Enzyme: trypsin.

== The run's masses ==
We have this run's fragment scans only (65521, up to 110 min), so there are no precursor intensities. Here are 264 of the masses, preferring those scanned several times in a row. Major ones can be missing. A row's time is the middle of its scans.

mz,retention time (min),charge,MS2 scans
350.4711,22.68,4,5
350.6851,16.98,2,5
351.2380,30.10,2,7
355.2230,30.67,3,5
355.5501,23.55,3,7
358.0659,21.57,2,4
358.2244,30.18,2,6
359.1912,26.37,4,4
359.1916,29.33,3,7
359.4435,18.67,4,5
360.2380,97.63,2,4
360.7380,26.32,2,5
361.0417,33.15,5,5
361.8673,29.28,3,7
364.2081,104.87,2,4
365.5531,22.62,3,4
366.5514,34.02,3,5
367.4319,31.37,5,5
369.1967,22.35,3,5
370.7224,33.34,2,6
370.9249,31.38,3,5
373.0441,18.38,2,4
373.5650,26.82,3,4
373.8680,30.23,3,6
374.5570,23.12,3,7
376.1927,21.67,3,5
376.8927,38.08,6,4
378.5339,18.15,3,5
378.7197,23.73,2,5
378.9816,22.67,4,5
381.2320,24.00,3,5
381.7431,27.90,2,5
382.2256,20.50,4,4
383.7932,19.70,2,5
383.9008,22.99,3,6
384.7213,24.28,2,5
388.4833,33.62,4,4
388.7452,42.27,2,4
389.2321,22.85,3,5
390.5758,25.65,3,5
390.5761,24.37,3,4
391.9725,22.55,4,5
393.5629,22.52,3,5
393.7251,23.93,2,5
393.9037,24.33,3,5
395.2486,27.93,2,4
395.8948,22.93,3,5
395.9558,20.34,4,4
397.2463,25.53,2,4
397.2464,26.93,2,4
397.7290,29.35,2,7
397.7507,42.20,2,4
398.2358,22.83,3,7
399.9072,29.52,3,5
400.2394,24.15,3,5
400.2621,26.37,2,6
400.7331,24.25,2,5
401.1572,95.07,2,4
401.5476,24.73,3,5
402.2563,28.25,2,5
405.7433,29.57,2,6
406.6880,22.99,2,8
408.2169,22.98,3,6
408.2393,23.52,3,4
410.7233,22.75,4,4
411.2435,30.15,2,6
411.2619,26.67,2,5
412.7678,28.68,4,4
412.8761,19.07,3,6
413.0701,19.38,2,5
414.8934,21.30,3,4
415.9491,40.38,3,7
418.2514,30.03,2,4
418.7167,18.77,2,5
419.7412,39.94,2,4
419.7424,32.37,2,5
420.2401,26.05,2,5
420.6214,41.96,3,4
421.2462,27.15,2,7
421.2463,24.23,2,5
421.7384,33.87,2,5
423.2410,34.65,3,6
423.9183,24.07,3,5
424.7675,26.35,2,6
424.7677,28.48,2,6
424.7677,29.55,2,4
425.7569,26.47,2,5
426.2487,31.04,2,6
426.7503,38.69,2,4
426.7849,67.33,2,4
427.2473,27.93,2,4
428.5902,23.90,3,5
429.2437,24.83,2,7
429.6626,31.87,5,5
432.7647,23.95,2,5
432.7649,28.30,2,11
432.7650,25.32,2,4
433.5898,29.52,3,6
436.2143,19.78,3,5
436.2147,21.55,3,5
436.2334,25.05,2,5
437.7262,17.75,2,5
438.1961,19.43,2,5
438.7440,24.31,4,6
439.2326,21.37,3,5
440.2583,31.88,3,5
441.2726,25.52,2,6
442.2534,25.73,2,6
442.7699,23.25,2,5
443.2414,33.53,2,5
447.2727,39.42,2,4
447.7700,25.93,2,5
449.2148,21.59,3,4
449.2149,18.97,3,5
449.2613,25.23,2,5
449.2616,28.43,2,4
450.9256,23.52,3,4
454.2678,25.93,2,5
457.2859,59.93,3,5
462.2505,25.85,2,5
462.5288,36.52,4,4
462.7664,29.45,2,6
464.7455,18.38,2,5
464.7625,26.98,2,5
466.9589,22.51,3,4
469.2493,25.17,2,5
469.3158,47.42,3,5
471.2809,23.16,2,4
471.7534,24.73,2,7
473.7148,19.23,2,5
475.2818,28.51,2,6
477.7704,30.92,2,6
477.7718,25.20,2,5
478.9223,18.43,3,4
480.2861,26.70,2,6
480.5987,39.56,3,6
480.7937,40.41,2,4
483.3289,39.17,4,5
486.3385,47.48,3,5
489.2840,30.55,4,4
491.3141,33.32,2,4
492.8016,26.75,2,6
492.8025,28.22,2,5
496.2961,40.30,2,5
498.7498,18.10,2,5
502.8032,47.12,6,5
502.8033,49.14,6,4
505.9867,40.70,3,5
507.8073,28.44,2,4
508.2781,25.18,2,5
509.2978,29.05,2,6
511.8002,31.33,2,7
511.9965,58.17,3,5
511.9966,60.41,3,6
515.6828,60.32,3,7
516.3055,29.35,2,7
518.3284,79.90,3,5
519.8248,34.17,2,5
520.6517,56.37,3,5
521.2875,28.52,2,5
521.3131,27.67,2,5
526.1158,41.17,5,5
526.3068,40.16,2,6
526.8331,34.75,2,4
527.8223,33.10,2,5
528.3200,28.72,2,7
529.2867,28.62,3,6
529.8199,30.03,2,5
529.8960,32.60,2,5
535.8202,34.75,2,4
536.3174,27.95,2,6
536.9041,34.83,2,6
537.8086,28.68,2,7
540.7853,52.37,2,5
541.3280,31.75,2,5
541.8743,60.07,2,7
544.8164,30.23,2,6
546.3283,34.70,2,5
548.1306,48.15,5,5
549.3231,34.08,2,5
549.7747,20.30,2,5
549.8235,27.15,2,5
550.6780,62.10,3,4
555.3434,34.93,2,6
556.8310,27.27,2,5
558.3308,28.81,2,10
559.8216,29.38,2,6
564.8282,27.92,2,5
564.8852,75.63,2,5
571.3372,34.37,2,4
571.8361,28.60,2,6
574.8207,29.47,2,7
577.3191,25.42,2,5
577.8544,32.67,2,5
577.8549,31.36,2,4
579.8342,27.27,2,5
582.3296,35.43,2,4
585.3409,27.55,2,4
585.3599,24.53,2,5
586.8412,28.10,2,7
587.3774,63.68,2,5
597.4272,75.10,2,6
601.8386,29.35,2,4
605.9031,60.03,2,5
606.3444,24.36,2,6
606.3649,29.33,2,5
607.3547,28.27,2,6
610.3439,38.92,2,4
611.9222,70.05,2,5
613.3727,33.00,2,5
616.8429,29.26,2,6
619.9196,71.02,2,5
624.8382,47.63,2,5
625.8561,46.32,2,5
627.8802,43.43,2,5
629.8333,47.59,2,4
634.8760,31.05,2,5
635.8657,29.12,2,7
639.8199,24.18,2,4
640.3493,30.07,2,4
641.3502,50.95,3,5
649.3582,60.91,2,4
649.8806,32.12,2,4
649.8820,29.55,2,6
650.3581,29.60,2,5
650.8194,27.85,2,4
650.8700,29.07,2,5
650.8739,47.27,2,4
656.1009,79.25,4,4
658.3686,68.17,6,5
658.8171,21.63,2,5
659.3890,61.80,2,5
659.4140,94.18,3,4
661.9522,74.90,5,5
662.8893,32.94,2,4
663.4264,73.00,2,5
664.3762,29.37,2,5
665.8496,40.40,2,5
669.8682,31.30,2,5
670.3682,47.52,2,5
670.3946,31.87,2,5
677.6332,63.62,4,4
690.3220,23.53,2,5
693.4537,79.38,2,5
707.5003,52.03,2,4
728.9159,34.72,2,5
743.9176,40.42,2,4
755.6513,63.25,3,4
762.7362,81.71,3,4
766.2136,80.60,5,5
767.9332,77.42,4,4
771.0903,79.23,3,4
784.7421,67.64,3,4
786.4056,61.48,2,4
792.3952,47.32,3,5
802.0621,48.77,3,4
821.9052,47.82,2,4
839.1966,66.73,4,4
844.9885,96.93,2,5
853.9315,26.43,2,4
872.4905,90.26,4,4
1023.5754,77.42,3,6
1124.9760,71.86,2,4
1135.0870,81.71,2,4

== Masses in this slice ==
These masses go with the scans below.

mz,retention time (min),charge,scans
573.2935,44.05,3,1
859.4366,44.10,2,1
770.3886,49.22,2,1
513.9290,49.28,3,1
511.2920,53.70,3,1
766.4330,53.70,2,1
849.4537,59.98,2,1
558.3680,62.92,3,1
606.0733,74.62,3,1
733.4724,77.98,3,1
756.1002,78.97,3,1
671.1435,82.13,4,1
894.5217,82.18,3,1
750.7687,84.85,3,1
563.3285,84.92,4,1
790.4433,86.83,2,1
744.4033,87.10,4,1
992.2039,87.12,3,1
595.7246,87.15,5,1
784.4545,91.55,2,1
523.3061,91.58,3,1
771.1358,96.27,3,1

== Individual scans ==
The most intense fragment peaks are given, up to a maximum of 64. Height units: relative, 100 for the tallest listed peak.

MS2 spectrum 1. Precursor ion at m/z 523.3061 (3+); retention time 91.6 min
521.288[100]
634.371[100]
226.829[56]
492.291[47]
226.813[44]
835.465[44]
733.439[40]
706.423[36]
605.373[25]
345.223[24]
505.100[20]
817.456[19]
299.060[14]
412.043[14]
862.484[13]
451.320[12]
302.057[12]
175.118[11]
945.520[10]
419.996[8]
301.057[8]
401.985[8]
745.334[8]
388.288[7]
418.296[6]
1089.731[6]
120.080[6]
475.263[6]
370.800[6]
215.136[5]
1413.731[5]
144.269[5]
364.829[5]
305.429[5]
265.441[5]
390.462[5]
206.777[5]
Peptide call: [+304.2071]-TDIVETLFGIR - 0.99
Peak annotations:
  120.080 imm F
  175.118 y(1)
  215.136 internal-TL
  345.223 y(3)
  475.263 y(4)-17
  492.291 y(4)
  521.288 b(2)
  605.373 y(5)
  634.371 b(3)
  706.423 y(6)
  733.439 b(4)
  817.456 y(7)-18
  835.465 y(7)
  862.484 b(5)
  945.520 b(6)-18

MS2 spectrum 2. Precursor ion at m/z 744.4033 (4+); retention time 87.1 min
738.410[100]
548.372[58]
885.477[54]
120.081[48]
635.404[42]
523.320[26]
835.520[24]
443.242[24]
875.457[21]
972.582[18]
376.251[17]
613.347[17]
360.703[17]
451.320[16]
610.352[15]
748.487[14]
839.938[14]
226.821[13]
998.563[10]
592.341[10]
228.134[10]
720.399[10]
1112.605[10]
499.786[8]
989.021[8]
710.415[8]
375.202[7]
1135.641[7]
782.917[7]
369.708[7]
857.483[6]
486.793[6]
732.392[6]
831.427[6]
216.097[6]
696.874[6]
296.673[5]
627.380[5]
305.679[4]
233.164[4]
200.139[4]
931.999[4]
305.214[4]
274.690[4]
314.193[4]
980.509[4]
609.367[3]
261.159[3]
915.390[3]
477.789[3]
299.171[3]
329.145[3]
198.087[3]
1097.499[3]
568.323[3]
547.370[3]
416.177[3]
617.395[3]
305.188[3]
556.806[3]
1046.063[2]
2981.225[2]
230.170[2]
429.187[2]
Peptide call: [+304.2071]-AFSQFLNLANTAEQYHSISPK[+304.2071] - 0.99
Peak annotations:
  120.081 imm F
  198.087 internal-SQ-18
  200.139 internal-LN-28
  216.097 internal-SQ
  228.134 internal-LN
  233.164 internal-FL-28
  261.159 internal-FL
  274.690 y(2)(2+)
  299.171 internal-NLA
  305.214 whole tag
  329.145 internal-AEQ
  375.202 internal-FLN
  376.251 b(1)
  416.177 internal-NTAE
  429.187 internal-QYH
  451.320 y(1)
  477.789 y(6)-18(2+)
  486.793 y(6)(2+)
  523.320 b(2)
  548.372 y(2)
  568.323 y(7)(2+)
  592.341 b(3)-18
  610.352 b(3)
  617.395 y(3)-18
  635.404 y(3)
  696.874 y(9)(2+)
  710.415 a(4)
  720.399 b(4)-18
  732.392 y(10)(2+)
  738.410 b(4)
  748.487 y(4)
  782.917 y(11)(2+)
  831.427 y(12)-17(2+)
  835.520 y(5)
  839.938 y(12)(2+)
  857.483 a(5)
  875.457 y(13)(2+)
  885.477 b(5)
  931.999 y(14)(2+)
  972.582 y(6)
  980.509 y(15)-17(2+)
  989.021 y(15)(2+)
  998.563 b(6)
  1112.605 b(7)
  1135.641 y(7)

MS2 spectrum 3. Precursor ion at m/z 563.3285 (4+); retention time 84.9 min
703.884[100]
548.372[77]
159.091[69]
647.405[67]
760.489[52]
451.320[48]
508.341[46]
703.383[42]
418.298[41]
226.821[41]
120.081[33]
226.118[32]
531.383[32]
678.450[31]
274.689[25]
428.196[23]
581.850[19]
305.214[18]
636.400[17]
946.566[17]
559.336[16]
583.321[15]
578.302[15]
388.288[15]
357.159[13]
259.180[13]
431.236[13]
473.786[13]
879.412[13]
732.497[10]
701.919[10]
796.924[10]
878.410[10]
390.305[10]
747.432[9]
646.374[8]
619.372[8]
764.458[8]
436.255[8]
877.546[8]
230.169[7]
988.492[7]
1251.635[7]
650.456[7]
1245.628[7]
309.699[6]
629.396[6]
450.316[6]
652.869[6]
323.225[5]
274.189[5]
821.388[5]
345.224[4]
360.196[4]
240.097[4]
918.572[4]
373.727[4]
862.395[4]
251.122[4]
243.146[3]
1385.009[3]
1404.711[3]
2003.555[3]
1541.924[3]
Peptide call: [+304.2071]-ITQIWPQMALQQGK[+304.2071] - 0.99
Peak annotations:
  159.091 imm W
  305.214 whole tag
  357.159 internal-PQM
  390.305 a(1)
  418.298 b(1)
  428.196 internal-PQMA
  451.320 y(1)
  508.341 y(2)
  619.372 y(3)-17
  629.396 b(3)-18
  636.400 y(3)
  647.405 b(3)
  652.869 y(9)(2+)
  732.497 a(4)
  747.432 y(4)-17
  760.489 b(4)
  764.458 y(4)
  877.546 y(5)
  918.572 a(5)
  946.566 b(5)
Likely interfering peptide: [+304.2071]-LLFMGNEFAQGR (3+, m/z 562.97): y(3) 360.196, y(4) 431.236, b(2) 531.383, y(5) 578.302, b(3) 678.450, y(7) 821.388, y(8) 878.410

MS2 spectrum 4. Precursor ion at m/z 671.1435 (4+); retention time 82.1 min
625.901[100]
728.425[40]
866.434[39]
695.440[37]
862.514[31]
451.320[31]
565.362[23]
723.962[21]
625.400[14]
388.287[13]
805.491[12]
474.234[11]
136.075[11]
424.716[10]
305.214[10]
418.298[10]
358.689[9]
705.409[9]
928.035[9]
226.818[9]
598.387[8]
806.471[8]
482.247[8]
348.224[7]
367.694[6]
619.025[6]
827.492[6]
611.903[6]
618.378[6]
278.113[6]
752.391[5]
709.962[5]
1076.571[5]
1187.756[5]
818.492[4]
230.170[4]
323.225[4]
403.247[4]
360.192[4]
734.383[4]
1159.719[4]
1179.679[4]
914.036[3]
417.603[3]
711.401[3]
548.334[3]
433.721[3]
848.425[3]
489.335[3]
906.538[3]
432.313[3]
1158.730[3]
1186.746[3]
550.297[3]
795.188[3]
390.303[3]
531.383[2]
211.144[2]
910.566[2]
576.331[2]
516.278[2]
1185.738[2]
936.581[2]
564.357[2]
Peptide call: [+304.2071]-IAESIK[+304.2071]PVYNMVYNK[+304.2071] - 0.99
Peak annotations:
  136.075 imm Y
  278.113 internal-YN
  305.214 whole tag
  360.192 internal-PVY
  390.303 a(1)
  418.298 b(1)
  451.320 y(1)
  474.234 internal-PVYN
  489.335 b(2)
  548.334 y(2)-17
  565.362 y(2)
  618.378 b(3)
  625.901 b(6)(2+)
  705.409 b(4)
  711.401 y(3)-17
  723.962 b(8)(2+)
  728.425 y(3)
  805.491 b(9)(2+)
  818.492 b(5)
  827.492 y(4)
  862.514 b(10)(2+)
  928.035 b(11)(2+)
Likely interfering peptide: [+304.2071]-MNTTNPLLQPFK[+304.2071] (3+, m/z 671.39): b(2) 550.297, y(2) 598.387, y(3) 695.440, b(4) 752.391, b(5) 866.434, y(5) 936.581, b(7) 1076.571

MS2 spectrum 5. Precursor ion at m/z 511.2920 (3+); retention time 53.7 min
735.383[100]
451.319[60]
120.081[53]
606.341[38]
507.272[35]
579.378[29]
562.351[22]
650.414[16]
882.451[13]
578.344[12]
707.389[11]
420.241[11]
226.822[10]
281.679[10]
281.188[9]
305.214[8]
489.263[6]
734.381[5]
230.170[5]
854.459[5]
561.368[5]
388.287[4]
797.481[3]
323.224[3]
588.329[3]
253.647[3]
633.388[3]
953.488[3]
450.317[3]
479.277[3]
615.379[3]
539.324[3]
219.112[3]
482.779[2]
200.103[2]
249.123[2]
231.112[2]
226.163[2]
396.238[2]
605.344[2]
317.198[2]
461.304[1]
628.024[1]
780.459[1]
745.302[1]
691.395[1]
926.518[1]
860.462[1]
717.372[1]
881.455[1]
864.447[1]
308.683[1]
Peptide call: [+304.2071]-DSVEFAQK[+304.2071] - 0.99
Peak annotations:
  120.081 imm F
  200.103 internal-AQ
  219.112 internal-FA
  226.163 y(1)(2+)
  281.679 y(2)-17(2+)
  305.214 whole tag
  317.198 y(3)-17(2+)
  420.241 b(1)
  451.319 y(1)
  479.277 a(2)
  489.263 b(2)-18
  507.272 b(2)
  561.368 y(2)-18
  562.351 y(2)-17
  578.344 a(3)
  579.378 y(2)
  588.329 b(3)-18
  606.341 b(3)
  633.388 y(3)-17
  650.414 y(3)
  707.389 a(4)
  717.372 b(4)-18
  735.383 b(4)
  780.459 y(4)-17
  797.481 y(4)
  854.459 a(5)
  864.447 b(5)-18
  882.451 b(5)
  926.518 y(5)
  953.488 b(6)

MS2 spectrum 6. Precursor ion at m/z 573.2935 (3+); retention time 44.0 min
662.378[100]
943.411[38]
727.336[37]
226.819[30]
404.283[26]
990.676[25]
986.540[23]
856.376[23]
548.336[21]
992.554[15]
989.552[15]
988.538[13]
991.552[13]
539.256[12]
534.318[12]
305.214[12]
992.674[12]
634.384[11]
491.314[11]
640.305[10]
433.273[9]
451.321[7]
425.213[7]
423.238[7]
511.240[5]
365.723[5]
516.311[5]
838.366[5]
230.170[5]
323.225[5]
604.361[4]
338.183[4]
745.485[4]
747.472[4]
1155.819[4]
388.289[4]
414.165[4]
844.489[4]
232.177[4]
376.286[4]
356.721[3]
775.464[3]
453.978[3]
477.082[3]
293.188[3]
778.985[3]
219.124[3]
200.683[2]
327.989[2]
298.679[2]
Peptide call: [+304.2071]-VSGNISESTNSYR - 0.99
Peak annotations:
  305.214 whole tag
  338.183 y(2)
  376.286 a(1)
  404.283 b(1)
  425.213 y(3)
  491.314 b(2)
  539.256 y(4)
  548.336 b(3)
  634.384 a(4)
  640.305 y(5)
  662.378 b(4)
  727.336 y(6)
  747.472 a(5)
  775.464 b(5)
  838.366 y(7)-18
  844.489 b(6)-18
  856.376 y(7)
  943.411 y(8)

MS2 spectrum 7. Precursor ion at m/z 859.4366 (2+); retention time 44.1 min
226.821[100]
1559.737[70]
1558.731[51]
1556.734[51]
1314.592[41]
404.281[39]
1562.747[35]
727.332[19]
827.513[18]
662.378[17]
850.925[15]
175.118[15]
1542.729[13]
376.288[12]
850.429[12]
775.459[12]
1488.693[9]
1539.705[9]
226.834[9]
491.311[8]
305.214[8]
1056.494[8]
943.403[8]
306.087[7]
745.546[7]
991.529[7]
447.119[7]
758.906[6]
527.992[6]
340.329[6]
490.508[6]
Same neutral mass as scan 6, in a different charge state and at about the same time. Shared peaks include scan 6's b(1), b(2), b(4), b(5), y(6) and y(8).
Peptide call: [+304.2071]-VSGNISESTNSYR - 0.99
Peak annotations:
  175.118 y(1)
  305.214 whole tag
  376.288 a(1)
  404.281 b(1)
  491.311 b(2)
  662.378 b(4)
  727.332 y(6)
  775.459 b(5)
  850.429 precursor-18(2+)
  850.925 precursor-17(2+)
  943.403 y(8)
  991.529 b(7)
  1056.494 y(9)
  1314.592 y(12)

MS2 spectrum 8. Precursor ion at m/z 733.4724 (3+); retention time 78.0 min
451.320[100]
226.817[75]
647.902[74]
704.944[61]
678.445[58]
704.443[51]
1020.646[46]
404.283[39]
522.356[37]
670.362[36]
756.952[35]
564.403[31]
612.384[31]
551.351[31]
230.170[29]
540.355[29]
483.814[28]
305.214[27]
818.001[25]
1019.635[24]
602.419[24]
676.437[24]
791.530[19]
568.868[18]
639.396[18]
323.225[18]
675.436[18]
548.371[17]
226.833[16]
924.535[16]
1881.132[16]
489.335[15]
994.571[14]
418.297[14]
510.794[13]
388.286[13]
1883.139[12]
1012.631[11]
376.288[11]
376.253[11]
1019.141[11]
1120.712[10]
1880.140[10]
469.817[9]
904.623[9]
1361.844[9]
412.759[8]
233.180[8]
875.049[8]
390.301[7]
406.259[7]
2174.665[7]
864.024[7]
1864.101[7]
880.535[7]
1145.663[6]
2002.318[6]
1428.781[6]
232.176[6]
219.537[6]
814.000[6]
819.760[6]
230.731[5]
Peptide call: [+304.2071]-TK[+304.2071]GAIGSALLNLK[+304.2071] - 0.99
Peak annotations:
  305.214 whole tag
  406.259 b(1)
  451.320 y(1)
  483.814 b(4)(2+)
  540.355 b(5)(2+)
  551.351 y(8)-18(2+)
  564.403 y(2)
  568.868 b(6)(2+)
  612.384 b(7)(2+)
  647.902 b(8)(2+)
  678.445 y(3)
  704.443 b(9)(2+)
  704.944 b(9)(2+) M+1
  791.530 y(4)
  818.001 b(11)(2+)

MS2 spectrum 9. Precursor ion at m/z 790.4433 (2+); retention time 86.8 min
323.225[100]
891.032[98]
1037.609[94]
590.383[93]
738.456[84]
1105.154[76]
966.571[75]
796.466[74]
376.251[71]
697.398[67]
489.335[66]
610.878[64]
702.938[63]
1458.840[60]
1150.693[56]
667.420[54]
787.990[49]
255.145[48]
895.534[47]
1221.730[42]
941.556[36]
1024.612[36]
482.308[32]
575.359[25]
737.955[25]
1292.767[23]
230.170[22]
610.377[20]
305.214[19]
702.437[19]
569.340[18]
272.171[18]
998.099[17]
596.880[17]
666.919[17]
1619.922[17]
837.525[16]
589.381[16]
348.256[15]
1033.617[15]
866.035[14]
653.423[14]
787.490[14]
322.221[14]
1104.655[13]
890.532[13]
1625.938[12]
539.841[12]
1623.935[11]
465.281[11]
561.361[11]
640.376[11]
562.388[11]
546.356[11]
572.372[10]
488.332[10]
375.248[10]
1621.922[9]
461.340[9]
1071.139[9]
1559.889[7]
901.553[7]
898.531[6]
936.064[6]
Peptide call: no reliable match

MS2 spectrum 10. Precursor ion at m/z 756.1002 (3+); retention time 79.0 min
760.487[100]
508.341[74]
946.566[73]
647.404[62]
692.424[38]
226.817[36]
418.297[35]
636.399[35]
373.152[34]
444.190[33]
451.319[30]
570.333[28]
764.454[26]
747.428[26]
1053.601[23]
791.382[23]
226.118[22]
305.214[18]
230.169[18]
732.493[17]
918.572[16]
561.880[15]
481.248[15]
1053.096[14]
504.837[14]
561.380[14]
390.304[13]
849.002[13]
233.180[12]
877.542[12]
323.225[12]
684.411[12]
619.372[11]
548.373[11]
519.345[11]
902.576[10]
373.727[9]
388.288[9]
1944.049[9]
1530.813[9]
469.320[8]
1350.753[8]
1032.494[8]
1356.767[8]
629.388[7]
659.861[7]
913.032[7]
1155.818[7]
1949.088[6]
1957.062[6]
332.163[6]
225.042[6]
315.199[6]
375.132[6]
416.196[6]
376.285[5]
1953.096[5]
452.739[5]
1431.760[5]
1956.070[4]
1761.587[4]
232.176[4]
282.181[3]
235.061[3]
Against scan 3, the neutral mass is about 15.99 Da heavier. The peaks in common include scan 3's b(3), b(4), b(5), y(1), y(2), y(3), y(4) and y(5).
Peptide call: [+304.2071]-ITQIWPQM[+15.9949]ALQQGK[+304.2071] - 0.99
Peak annotations:
  226.118 internal-PQ
  305.214 whole tag
  332.163 internal-M[+15.9949]AL
  373.152 internal-PQM[+15.9949]
  390.304 a(1)
  418.297 b(1)
  444.190 internal-PQM[+15.9949]A
  451.319 y(1)
  508.341 y(2)
  519.345 b(2)
  619.372 y(3)-17
  629.388 b(3)-18
  636.399 y(3)
  647.404 b(3)
  732.493 a(4)
  747.428 y(4)-17
  760.487 b(4)
  764.454 y(4)
  877.542 y(5)
  918.572 a(5)
  946.566 b(5)

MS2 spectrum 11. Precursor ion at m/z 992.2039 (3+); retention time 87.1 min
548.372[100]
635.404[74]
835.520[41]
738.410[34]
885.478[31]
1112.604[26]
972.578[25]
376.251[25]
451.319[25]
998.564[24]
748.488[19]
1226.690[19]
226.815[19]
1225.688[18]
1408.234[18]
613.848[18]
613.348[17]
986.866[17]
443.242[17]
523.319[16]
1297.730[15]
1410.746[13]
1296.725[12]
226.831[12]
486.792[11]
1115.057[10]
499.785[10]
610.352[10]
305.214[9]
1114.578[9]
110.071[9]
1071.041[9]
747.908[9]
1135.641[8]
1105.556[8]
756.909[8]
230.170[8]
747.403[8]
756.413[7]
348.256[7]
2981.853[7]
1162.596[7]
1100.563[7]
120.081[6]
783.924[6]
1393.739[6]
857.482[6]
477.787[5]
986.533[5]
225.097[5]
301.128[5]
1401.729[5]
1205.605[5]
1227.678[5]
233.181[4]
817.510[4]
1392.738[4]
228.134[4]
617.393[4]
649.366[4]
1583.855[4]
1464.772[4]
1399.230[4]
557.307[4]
Same neutral mass as scan 2, at another charge and at about the same time. Shared peaks include that scan's y(1), y(2), y(3), y(4), y(5), y(6), y(6)(2+) and y(7).
Peptide call: [+304.2071]-AFSQFLNLANTAEQYHSISPK[+304.2071] - 0.99
Peak annotations:
  110.071 imm H
  120.081 imm F
  225.097 internal-HS
  228.134 internal-LN
  301.128 internal-YH
  305.214 whole tag
  348.256 a(1)
  376.251 b(1)
  451.319 y(1)
  477.787 y(6)-18(2+)
  486.792 y(6)(2+)
  523.319 b(2)
  548.372 y(2)
  610.352 b(3)
  617.393 y(3)-18
  635.404 y(3)
  738.410 b(4)
  748.488 y(4)
  817.510 y(5)-18
  835.520 y(5)
  857.482 a(5)
  885.478 b(5)
  972.578 y(6)
  986.533 precursor-17(3+)
  986.866 precursor-17(3+) M+1
  998.564 b(6)
  1112.604 b(7)
  1135.641 y(7)
  1205.605 b(19)-17(2+)
  1225.688 b(8)
  1226.690 b(8) M+1
  1296.725 b(9)
  1297.730 b(9) M+1
  1392.738 y(9)
  1393.739 b(10)-17

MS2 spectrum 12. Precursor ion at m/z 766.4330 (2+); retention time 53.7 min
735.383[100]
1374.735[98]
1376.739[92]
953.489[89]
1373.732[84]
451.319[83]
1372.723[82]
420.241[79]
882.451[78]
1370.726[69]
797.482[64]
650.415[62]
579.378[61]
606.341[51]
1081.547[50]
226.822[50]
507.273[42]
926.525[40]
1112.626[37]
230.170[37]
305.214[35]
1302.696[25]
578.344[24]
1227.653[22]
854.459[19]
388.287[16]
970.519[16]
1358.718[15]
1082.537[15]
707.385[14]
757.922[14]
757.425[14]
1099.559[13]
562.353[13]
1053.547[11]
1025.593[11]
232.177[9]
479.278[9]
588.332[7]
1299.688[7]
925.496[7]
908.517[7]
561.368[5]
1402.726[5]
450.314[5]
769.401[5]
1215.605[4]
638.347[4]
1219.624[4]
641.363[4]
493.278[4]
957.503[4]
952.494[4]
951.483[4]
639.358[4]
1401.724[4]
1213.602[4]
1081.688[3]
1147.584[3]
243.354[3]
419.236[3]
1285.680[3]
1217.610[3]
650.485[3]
Same neutral mass as scan 5, in a different charge state and at about the same time. The peaks in common include scan 5's b(4), b(5), b(6), y(1), y(2), y(3), y(4) and y(5).
Peptide call: [+304.2071]-DSVEFAQK[+304.2071] - 0.99
Peak annotations:
  305.214 whole tag
  420.241 b(1)
  451.319 y(1)
  479.278 a(2)
  507.273 b(2)
  561.368 y(2)-18
  562.353 y(2)-17
  578.344 a(3)
  579.378 y(2)
  588.332 b(3)-18
  606.341 b(3)
  650.415 y(3)
  707.385 a(4)
  735.383 b(4)
  757.425 precursor-18(2+)
  757.922 precursor-17(2+)
  797.482 y(4)
  854.459 a(5)
  882.451 b(5)
  908.517 y(5)-18
  925.496 a(6)
  926.525 y(5)
  953.489 b(6)
  1025.593 y(6)
  1053.547 a(7)
  1081.547 b(7)
  1112.626 y(7)

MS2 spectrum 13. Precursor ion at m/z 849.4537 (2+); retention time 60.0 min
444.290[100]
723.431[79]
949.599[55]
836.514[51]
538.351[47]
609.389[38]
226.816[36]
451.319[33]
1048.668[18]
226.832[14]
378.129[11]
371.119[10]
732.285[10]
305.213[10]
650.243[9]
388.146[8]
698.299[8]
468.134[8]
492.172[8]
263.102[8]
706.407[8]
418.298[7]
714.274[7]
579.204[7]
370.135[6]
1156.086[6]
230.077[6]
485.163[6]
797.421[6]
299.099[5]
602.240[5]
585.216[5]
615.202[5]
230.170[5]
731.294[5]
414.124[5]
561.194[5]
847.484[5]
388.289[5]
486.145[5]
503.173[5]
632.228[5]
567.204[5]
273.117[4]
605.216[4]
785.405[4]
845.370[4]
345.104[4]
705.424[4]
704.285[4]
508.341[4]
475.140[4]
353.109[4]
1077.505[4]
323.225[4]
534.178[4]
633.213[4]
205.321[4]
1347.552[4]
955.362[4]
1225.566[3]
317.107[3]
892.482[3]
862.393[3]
Peptide call: FDDNSAVLINASK[+304.2071] - 0.99
Peak annotations:
  230.077 internal-DN
  263.102 b(2)
  273.117 internal-NSA
  299.099 internal-DNS-18
  305.213 whole tag
  317.107 internal-DNS
  345.104 internal-DDN
  378.129 b(3)
  388.146 internal-DNSA
  451.319 y(1)
  475.140 b(4)-17
  492.172 b(4)
  538.351 y(2)
  561.194 b(5)-18
  579.204 b(5)
  609.389 y(3)
  632.228 b(6)-18
  633.213 b(6)-17
  650.243 b(6)
  705.424 y(4)-18
  706.407 y(4)-17
  723.431 y(4)
  731.294 b(7)-18
  732.285 b(7)-17
  836.514 y(5)
  845.370 b(8)-17
  862.393 b(8)
  949.599 y(6)
  1048.668 y(7)

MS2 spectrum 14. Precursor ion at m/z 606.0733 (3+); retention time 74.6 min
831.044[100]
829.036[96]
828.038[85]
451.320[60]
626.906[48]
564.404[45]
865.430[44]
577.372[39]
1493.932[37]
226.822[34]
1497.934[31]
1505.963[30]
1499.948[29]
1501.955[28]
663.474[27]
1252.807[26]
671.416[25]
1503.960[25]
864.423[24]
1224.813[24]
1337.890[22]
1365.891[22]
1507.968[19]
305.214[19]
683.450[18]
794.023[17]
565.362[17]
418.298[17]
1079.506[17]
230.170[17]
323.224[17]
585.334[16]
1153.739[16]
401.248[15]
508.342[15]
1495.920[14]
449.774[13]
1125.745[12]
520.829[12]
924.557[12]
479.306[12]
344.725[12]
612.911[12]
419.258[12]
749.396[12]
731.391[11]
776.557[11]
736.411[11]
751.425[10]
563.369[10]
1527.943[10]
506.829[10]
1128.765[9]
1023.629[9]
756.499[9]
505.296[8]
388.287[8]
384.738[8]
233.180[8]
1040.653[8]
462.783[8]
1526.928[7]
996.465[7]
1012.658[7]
Peptide call: [+304.2071]-NLRPVGVLVLK[+304.2071] - 0.99
Peak annotations:
  305.214 whole tag
  344.725 b(3)(2+)
  384.738 b(4)-17(2+)
  419.258 b(1)
  451.320 y(1)
  462.783 b(6)-17(2+)
  520.829 b(7)(2+)
  564.404 y(2)
  577.372 b(8)(2+)
  626.906 b(9)(2+)
  663.474 y(3)
  671.416 b(3)-17
  683.450 b(10)(2+)
  776.557 y(4)
  924.557 b(6)-17
  1012.658 a(7)
  1023.629 b(7)-17
  1040.653 b(7)
  1125.745 a(8)
  1128.765 y(8)
  1153.739 b(8)
  1224.813 a(9)
  1252.807 b(9)
  1337.890 a(10)
  1365.891 b(10)

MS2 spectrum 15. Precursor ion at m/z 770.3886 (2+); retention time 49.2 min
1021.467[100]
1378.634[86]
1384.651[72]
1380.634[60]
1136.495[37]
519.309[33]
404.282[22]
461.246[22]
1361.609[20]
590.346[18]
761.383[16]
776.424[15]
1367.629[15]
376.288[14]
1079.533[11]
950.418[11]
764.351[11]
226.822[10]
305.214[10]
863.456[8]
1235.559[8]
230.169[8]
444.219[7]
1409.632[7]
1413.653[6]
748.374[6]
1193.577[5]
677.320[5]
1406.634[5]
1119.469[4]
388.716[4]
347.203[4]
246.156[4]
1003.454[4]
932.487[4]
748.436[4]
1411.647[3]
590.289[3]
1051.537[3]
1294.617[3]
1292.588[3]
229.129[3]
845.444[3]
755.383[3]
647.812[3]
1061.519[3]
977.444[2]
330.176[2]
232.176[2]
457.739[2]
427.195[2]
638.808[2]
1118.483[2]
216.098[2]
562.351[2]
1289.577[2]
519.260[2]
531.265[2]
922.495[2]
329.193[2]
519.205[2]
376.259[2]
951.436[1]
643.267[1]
Peptide call: [+304.2071]-VDAWSSENTAR - 0.99
Peak annotations:
  216.098 internal-NT
  229.129 y(2)-17
  246.156 y(2)
  305.214 whole tag
  329.193 y(3)-18
  330.176 y(3)-17
  347.203 y(3)
  376.288 a(1)
  404.282 b(1)
  444.219 y(4)-17
  461.246 y(4)
  519.309 b(2)
  562.351 a(3)
  590.289 y(5)
  590.346 b(3)
  677.320 y(6)
  761.383 precursor-18(2+)
  764.351 y(7)
  776.424 b(4)
  845.444 b(5)-18
  863.456 b(5)
  1003.454 y(9)-18
  1021.467 y(9)
  1051.537 a(7)
  1061.519 b(7)-18
  1079.533 b(7)
  1118.483 y(10)-18
  1119.469 y(10)-17
  1136.495 y(10)
  1193.577 b(8)
  1294.617 b(9)

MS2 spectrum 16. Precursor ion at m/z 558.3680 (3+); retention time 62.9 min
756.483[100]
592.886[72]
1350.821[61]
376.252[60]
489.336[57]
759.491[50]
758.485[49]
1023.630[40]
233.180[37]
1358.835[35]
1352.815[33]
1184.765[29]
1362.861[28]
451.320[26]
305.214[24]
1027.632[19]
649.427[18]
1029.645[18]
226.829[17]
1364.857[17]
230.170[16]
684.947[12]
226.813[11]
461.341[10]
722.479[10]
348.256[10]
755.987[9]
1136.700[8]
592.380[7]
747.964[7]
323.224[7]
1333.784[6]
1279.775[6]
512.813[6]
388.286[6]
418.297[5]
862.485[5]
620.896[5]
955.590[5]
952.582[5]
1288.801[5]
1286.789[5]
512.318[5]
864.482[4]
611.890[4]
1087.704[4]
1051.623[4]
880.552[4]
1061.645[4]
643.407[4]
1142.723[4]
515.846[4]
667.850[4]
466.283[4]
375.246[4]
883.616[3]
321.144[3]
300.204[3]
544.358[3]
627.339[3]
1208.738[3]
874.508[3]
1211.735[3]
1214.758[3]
Peptide call: [+304.2071]-ALPGFK[+304.2071]K[+304.2071] - 0.99
Peak annotations:
  305.214 whole tag
  348.256 a(1)
  376.252 b(1)
  451.320 y(1)
  461.341 a(2)
  489.336 b(2)
  515.846 y(3)(2+)
  544.358 y(4)(2+)
  592.886 y(5)(2+)
  611.890 b(6)(2+)
  643.407 b(4)
  649.427 y(6)(2+)
  883.616 y(2)
  1087.704 y(4)
  1184.765 y(5)

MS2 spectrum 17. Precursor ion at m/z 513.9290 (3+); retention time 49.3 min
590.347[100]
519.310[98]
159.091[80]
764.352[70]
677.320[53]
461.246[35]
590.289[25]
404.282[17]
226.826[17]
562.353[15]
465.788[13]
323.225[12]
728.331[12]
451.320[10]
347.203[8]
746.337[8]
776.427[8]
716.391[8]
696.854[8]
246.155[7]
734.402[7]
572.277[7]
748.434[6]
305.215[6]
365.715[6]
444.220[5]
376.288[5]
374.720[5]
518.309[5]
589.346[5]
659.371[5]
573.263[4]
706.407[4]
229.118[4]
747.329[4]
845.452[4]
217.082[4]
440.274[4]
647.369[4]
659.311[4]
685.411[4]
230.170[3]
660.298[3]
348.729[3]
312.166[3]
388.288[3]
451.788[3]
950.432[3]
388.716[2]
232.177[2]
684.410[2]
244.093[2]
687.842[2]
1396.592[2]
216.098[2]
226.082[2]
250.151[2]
Same neutral mass as scan 15, in a different charge state and at about the same time. Shared peaks include scan 15's b(3), b(4), y(2), y(3), y(4), y(5), y(6) and y(7).
Peptide call: [+304.2071]-VDAWSSENTAR - 0.99
Peak annotations:
  159.091 imm W
  216.098 internal-NT
  217.082 internal-SE
  226.082 internal-EN-18
  244.093 internal-EN
  246.155 y(2)
  305.215 whole tag
  347.203 y(3)
  376.288 a(1)
  404.282 b(1)
  444.220 y(4)-17
  461.246 y(4)
  519.310 b(2)
  562.353 a(3)
  572.277 y(5)-18
  573.263 y(5)-17
  590.289 y(5)
  590.347 b(3)
  659.311 y(6)-18
  660.298 y(6)-17
  677.320 y(6)
  746.337 y(7)-18
  747.329 y(7)-17
  748.434 a(4)
  764.352 y(7)
  776.427 b(4)
  845.452 b(5)-18
  950.432 y(8)

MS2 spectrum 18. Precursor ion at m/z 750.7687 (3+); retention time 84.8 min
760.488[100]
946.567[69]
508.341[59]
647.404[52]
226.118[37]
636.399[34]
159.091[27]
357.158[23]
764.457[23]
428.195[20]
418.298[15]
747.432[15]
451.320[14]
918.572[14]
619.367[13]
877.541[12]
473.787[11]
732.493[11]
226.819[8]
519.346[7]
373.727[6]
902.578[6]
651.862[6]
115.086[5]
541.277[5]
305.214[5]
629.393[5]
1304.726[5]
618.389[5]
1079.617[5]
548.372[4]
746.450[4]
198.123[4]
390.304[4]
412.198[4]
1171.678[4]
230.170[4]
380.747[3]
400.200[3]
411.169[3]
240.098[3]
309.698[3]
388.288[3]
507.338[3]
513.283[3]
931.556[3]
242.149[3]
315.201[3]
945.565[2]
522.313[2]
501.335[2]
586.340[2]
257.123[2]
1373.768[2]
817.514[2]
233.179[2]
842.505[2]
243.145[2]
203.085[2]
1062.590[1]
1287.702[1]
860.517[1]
The same neutral mass as scan 3, at another charge and at about the same time. The peaks in common include that scan's b(3), b(4), b(5), y(1), y(2), y(3), y(4) and y(5).
Peptide call: [+304.2071]-ITQIWPQMALQQGK[+304.2071] - 0.99
Peak annotations:
  159.091 imm W
  198.123 internal-PQ-28
  203.085 internal-MA
  226.118 internal-PQ
  242.149 internal-QI
  257.123 internal-QQ
  305.214 whole tag
  357.158 internal-PQM
  390.304 a(1)
  412.198 internal-WPQ
  418.298 b(1)
  428.195 internal-PQMA
  451.320 y(1)
  501.335 b(2)-18
  508.341 y(2)
  519.346 b(2)
  541.277 internal-PQMAL
  618.389 y(3)-18
  619.367 y(3)-17
  629.393 b(3)-18
  636.399 y(3)
  647.404 b(3)
  732.493 a(4)
  746.450 y(4)-18
  747.432 y(4)-17
  760.488 b(4)
  764.457 y(4)
  860.517 y(5)-17
  877.541 y(5)
  918.572 a(5)
  931.556 y(6)-17
  946.567 b(5)
  1062.590 y(7)-17
  1079.617 y(7)
  1171.678 b(7)
  1287.702 y(9)-17
  1304.726 y(9)
  1373.768 b(9)

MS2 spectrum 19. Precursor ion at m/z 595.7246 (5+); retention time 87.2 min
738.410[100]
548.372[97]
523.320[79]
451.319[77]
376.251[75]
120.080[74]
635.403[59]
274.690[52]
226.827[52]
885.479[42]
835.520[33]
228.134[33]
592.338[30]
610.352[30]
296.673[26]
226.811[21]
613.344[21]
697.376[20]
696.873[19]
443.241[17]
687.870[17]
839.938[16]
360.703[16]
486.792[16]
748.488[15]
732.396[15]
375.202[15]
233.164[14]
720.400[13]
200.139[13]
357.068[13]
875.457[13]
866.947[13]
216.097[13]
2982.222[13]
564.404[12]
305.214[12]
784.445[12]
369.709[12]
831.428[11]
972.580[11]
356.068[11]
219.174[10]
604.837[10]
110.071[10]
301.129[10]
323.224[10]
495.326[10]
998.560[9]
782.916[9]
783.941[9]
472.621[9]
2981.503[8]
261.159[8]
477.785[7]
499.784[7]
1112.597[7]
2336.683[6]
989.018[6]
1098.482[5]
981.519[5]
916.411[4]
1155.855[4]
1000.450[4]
The same neutral mass as scan 2, in a different charge state and at about the same time. Shared peaks include that scan's y(6), y(6)(2+), y(9)(2+), y(10)(2+), y(11)(2+), y(12)(2+), y(13)(2+) and y(15)(2+).
Peptide call: [+304.2071]-AFSQFLNLANTAEQYHSISPK[+304.2071] - 0.99
Peak annotations:
  110.071 imm H
  120.080 imm F
  200.139 internal-LN-28
  216.097 internal-SQ
  228.134 internal-LN
  233.164 internal-FL-28
  261.159 internal-FL
  274.690 y(2)(2+)
  301.129 internal-YH
  305.214 whole tag
  375.202 internal-FLN
  376.251 b(1)
  451.319 y(1)
  477.785 y(6)-18(2+)
  486.792 y(6)(2+)
  495.326 a(2)
  523.320 b(2)
  548.372 y(2)
  592.338 b(3)-18
  610.352 b(3)
  635.403 y(3)
  687.870 y(9)-18(2+)
  696.873 y(9)(2+)
  697.376 y(16)(3+)
  720.400 b(4)-18
  732.396 y(10)(2+)
  738.410 b(4)
  748.488 y(4)
  782.916 y(11)(2+)
  831.428 y(12)-17(2+)
  835.520 y(5)
  839.938 y(12)(2+)
  866.947 y(13)-17(2+)
  875.457 y(13)(2+)
  885.479 b(5)
  972.580 y(6)
  989.018 y(15)(2+)
  998.560 b(6)
  1112.597 b(7)

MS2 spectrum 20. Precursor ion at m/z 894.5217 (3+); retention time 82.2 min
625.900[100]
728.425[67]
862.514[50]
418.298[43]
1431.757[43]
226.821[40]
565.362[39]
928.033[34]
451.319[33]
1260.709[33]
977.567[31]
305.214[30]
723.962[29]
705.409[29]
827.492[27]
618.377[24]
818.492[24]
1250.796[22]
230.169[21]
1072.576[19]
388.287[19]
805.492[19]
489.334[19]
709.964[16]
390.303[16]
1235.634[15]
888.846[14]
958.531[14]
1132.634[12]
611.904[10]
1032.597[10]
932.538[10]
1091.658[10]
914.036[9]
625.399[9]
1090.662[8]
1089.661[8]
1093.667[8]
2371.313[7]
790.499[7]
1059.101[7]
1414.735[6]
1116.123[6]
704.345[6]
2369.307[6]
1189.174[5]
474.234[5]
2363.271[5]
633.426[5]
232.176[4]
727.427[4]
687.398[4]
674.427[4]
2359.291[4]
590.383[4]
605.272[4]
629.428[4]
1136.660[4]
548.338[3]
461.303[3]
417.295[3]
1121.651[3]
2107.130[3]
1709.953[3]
The same neutral mass as scan 4, in a different charge state and at about the same time. Recurring here: scan 4's b(8)(2+), b(9)(2+), b(10)(2+), b(11)(2+), y(1), y(2), y(3) and y(4).
Peptide call: [+304.2071]-IAESIK[+304.2071]PVYNMVYNK[+304.2071] - 0.99
Peak annotations:
  305.214 whole tag
  390.303 a(1)
  418.298 b(1)
  451.319 y(1)
  474.234 internal-PVYN
  489.334 b(2)
  548.338 y(2)-17
  565.362 y(2)
  590.383 a(3)
  605.272 internal-PVYNM
  618.377 b(3)
  625.900 b(6)(2+)
  629.428 internal-K[+304.2071]PV
  633.426 internal-SIK[+304.2071]
  674.427 b(7)(2+)
  687.398 b(4)-18
  704.345 internal-PVYNMV
  705.409 b(4)
  723.962 b(8)(2+)
  728.425 y(3)
  790.499 a(5)
  805.492 b(9)(2+)
  818.492 b(5)
  827.492 y(4)
  862.514 b(10)(2+)
  888.846 precursor-17(3+)
  928.033 b(11)(2+)
  932.538 y(10)(2+)
  958.531 y(5)
  977.567 b(12)(2+)
  1032.597 y(12)(2+)
  1059.101 b(13)(2+)
  1072.576 y(6)
  1116.123 b(14)(2+)
  1132.634 y(14)(2+)
  1235.634 y(7)
  1250.796 b(6)
  1414.735 y(9)-17
  1431.757 y(9)

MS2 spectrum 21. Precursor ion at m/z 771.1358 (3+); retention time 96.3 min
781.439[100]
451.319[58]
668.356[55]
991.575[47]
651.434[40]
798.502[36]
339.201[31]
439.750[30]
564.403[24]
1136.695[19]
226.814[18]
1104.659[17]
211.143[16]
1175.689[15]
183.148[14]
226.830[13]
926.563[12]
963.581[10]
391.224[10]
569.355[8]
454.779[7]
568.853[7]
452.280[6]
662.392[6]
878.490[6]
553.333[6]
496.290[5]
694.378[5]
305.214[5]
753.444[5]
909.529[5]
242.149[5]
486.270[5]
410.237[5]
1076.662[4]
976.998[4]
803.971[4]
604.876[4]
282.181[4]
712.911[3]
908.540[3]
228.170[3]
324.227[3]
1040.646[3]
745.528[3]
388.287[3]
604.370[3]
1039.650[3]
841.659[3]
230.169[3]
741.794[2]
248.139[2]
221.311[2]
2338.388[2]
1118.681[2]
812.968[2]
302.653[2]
Peptide call: [+304.2071]-FTDLPLIAPLQFSLK[+304.2071] - 0.99
Peak annotations:
  183.148 internal-LP-28
  211.143 internal-LP
  242.149 internal-LQ
  282.181 internal-IAP
  305.214 whole tag
  324.227 internal-LPL
  339.201 internal-PLQ
  410.237 internal-APLQ
  451.319 y(1)
  452.280 b(1)
  454.779 y(5)-18(2+)
  486.270 internal-PLQF
  553.333 b(2)
  564.403 y(2)
  568.853 y(7)(2+)
  569.355 y(7)(2+) M+1
  604.370 y(8)(2+)
  604.876 y(8)(2+) M+1
  651.434 y(3)
  668.356 b(3)
  753.444 a(4)
  781.439 b(4)
  798.502 y(4)
  878.490 b(5)
  909.529 y(5)-17
  926.563 y(5)
  963.581 a(6)
  991.575 b(6)
  1039.650 y(6)
  1040.646 y(6) M+1
  1076.662 a(7)
  1104.659 b(7)
  1118.681 y(7)-18
  1136.695 y(7)
  1175.689 b(8)

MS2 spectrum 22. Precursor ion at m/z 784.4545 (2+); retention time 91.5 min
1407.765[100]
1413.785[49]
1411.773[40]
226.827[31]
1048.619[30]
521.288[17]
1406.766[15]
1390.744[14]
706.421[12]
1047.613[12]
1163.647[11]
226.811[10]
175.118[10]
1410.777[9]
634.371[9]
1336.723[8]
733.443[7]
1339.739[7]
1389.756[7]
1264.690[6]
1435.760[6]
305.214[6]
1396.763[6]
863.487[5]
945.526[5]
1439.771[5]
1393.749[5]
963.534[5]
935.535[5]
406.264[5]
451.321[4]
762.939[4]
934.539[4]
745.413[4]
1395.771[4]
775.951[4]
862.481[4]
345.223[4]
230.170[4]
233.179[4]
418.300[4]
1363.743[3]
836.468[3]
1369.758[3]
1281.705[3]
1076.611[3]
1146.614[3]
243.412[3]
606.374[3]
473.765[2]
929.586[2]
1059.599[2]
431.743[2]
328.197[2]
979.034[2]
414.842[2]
Same neutral mass as scan 1, at another charge and at about the same time. The peaks in common include that scan's b(2), b(3), b(4), b(5), y(1), y(3) and y(6).
Peptide call: [+304.2071]-TDIVETLFGIR - 0.99
Peak annotations:
  175.118 y(1)
  305.214 whole tag
  328.197 y(3)-17
  345.223 y(3)
  406.264 b(1)
  521.288 b(2)
  606.374 a(3)
  634.371 b(3)
  706.421 y(6)
  733.443 b(4)
  862.481 b(5)
  934.539 y(8)
  935.535 a(6)
  945.526 b(6)-18
  963.534 b(6)
  1047.613 y(9)
  1048.619 a(7)
  1076.611 b(7)

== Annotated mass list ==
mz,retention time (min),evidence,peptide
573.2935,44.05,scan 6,[+304.2071]-VSGNISESTNSYR
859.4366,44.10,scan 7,[+304.2071]-VSGNISESTNSYR
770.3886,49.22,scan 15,[+304.2071]-VDAWSSENTAR
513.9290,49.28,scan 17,[+304.2071]-VDAWSSENTAR
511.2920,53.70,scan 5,[+304.2071]-DSVEFAQK[+304.2071]
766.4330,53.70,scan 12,[+304.2071]-DSVEFAQK[+304.2071]
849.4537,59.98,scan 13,FDDNSAVLINASK[+304.2071]
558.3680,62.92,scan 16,[+304.2071]-ALPGFK[+304.2071]K[+304.2071]
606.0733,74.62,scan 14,[+304.2071]-NLRPVGVLVLK[+304.2071]
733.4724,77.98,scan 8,[+304.2071]-TK[+304.2071]GAIGSALLNLK[+304.2071]
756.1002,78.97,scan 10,[+304.2071]-ITQIWPQM[+15.9949]ALQQGK[+304.2071]
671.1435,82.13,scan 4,[+304.2071]-IAESIK[+304.2071]PVYNMVYNK[+304.2071]
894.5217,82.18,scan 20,[+304.2071]-IAESIK[+304.2071]PVYNMVYNK[+304.2071]
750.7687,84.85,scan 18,[+304.2071]-ITQIWPQMALQQGK[+304.2071]
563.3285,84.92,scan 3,[+304.2071]-ITQIWPQMALQQGK[+304.2071]
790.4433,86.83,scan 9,unassigned
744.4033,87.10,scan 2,[+304.2071]-AFSQFLNLANTAEQYHSISPK[+304.2071]
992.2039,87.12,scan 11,[+304.2071]-AFSQFLNLANTAEQYHSISPK[+304.2071]
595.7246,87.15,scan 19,[+304.2071]-AFSQFLNLANTAEQYHSISPK[+304.2071]
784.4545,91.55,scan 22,[+304.2071]-TDIVETLFGIR
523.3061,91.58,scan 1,[+304.2071]-TDIVETLFGIR
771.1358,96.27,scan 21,[+304.2071]-FTDLPLIAPLQFSLK[+304.2071]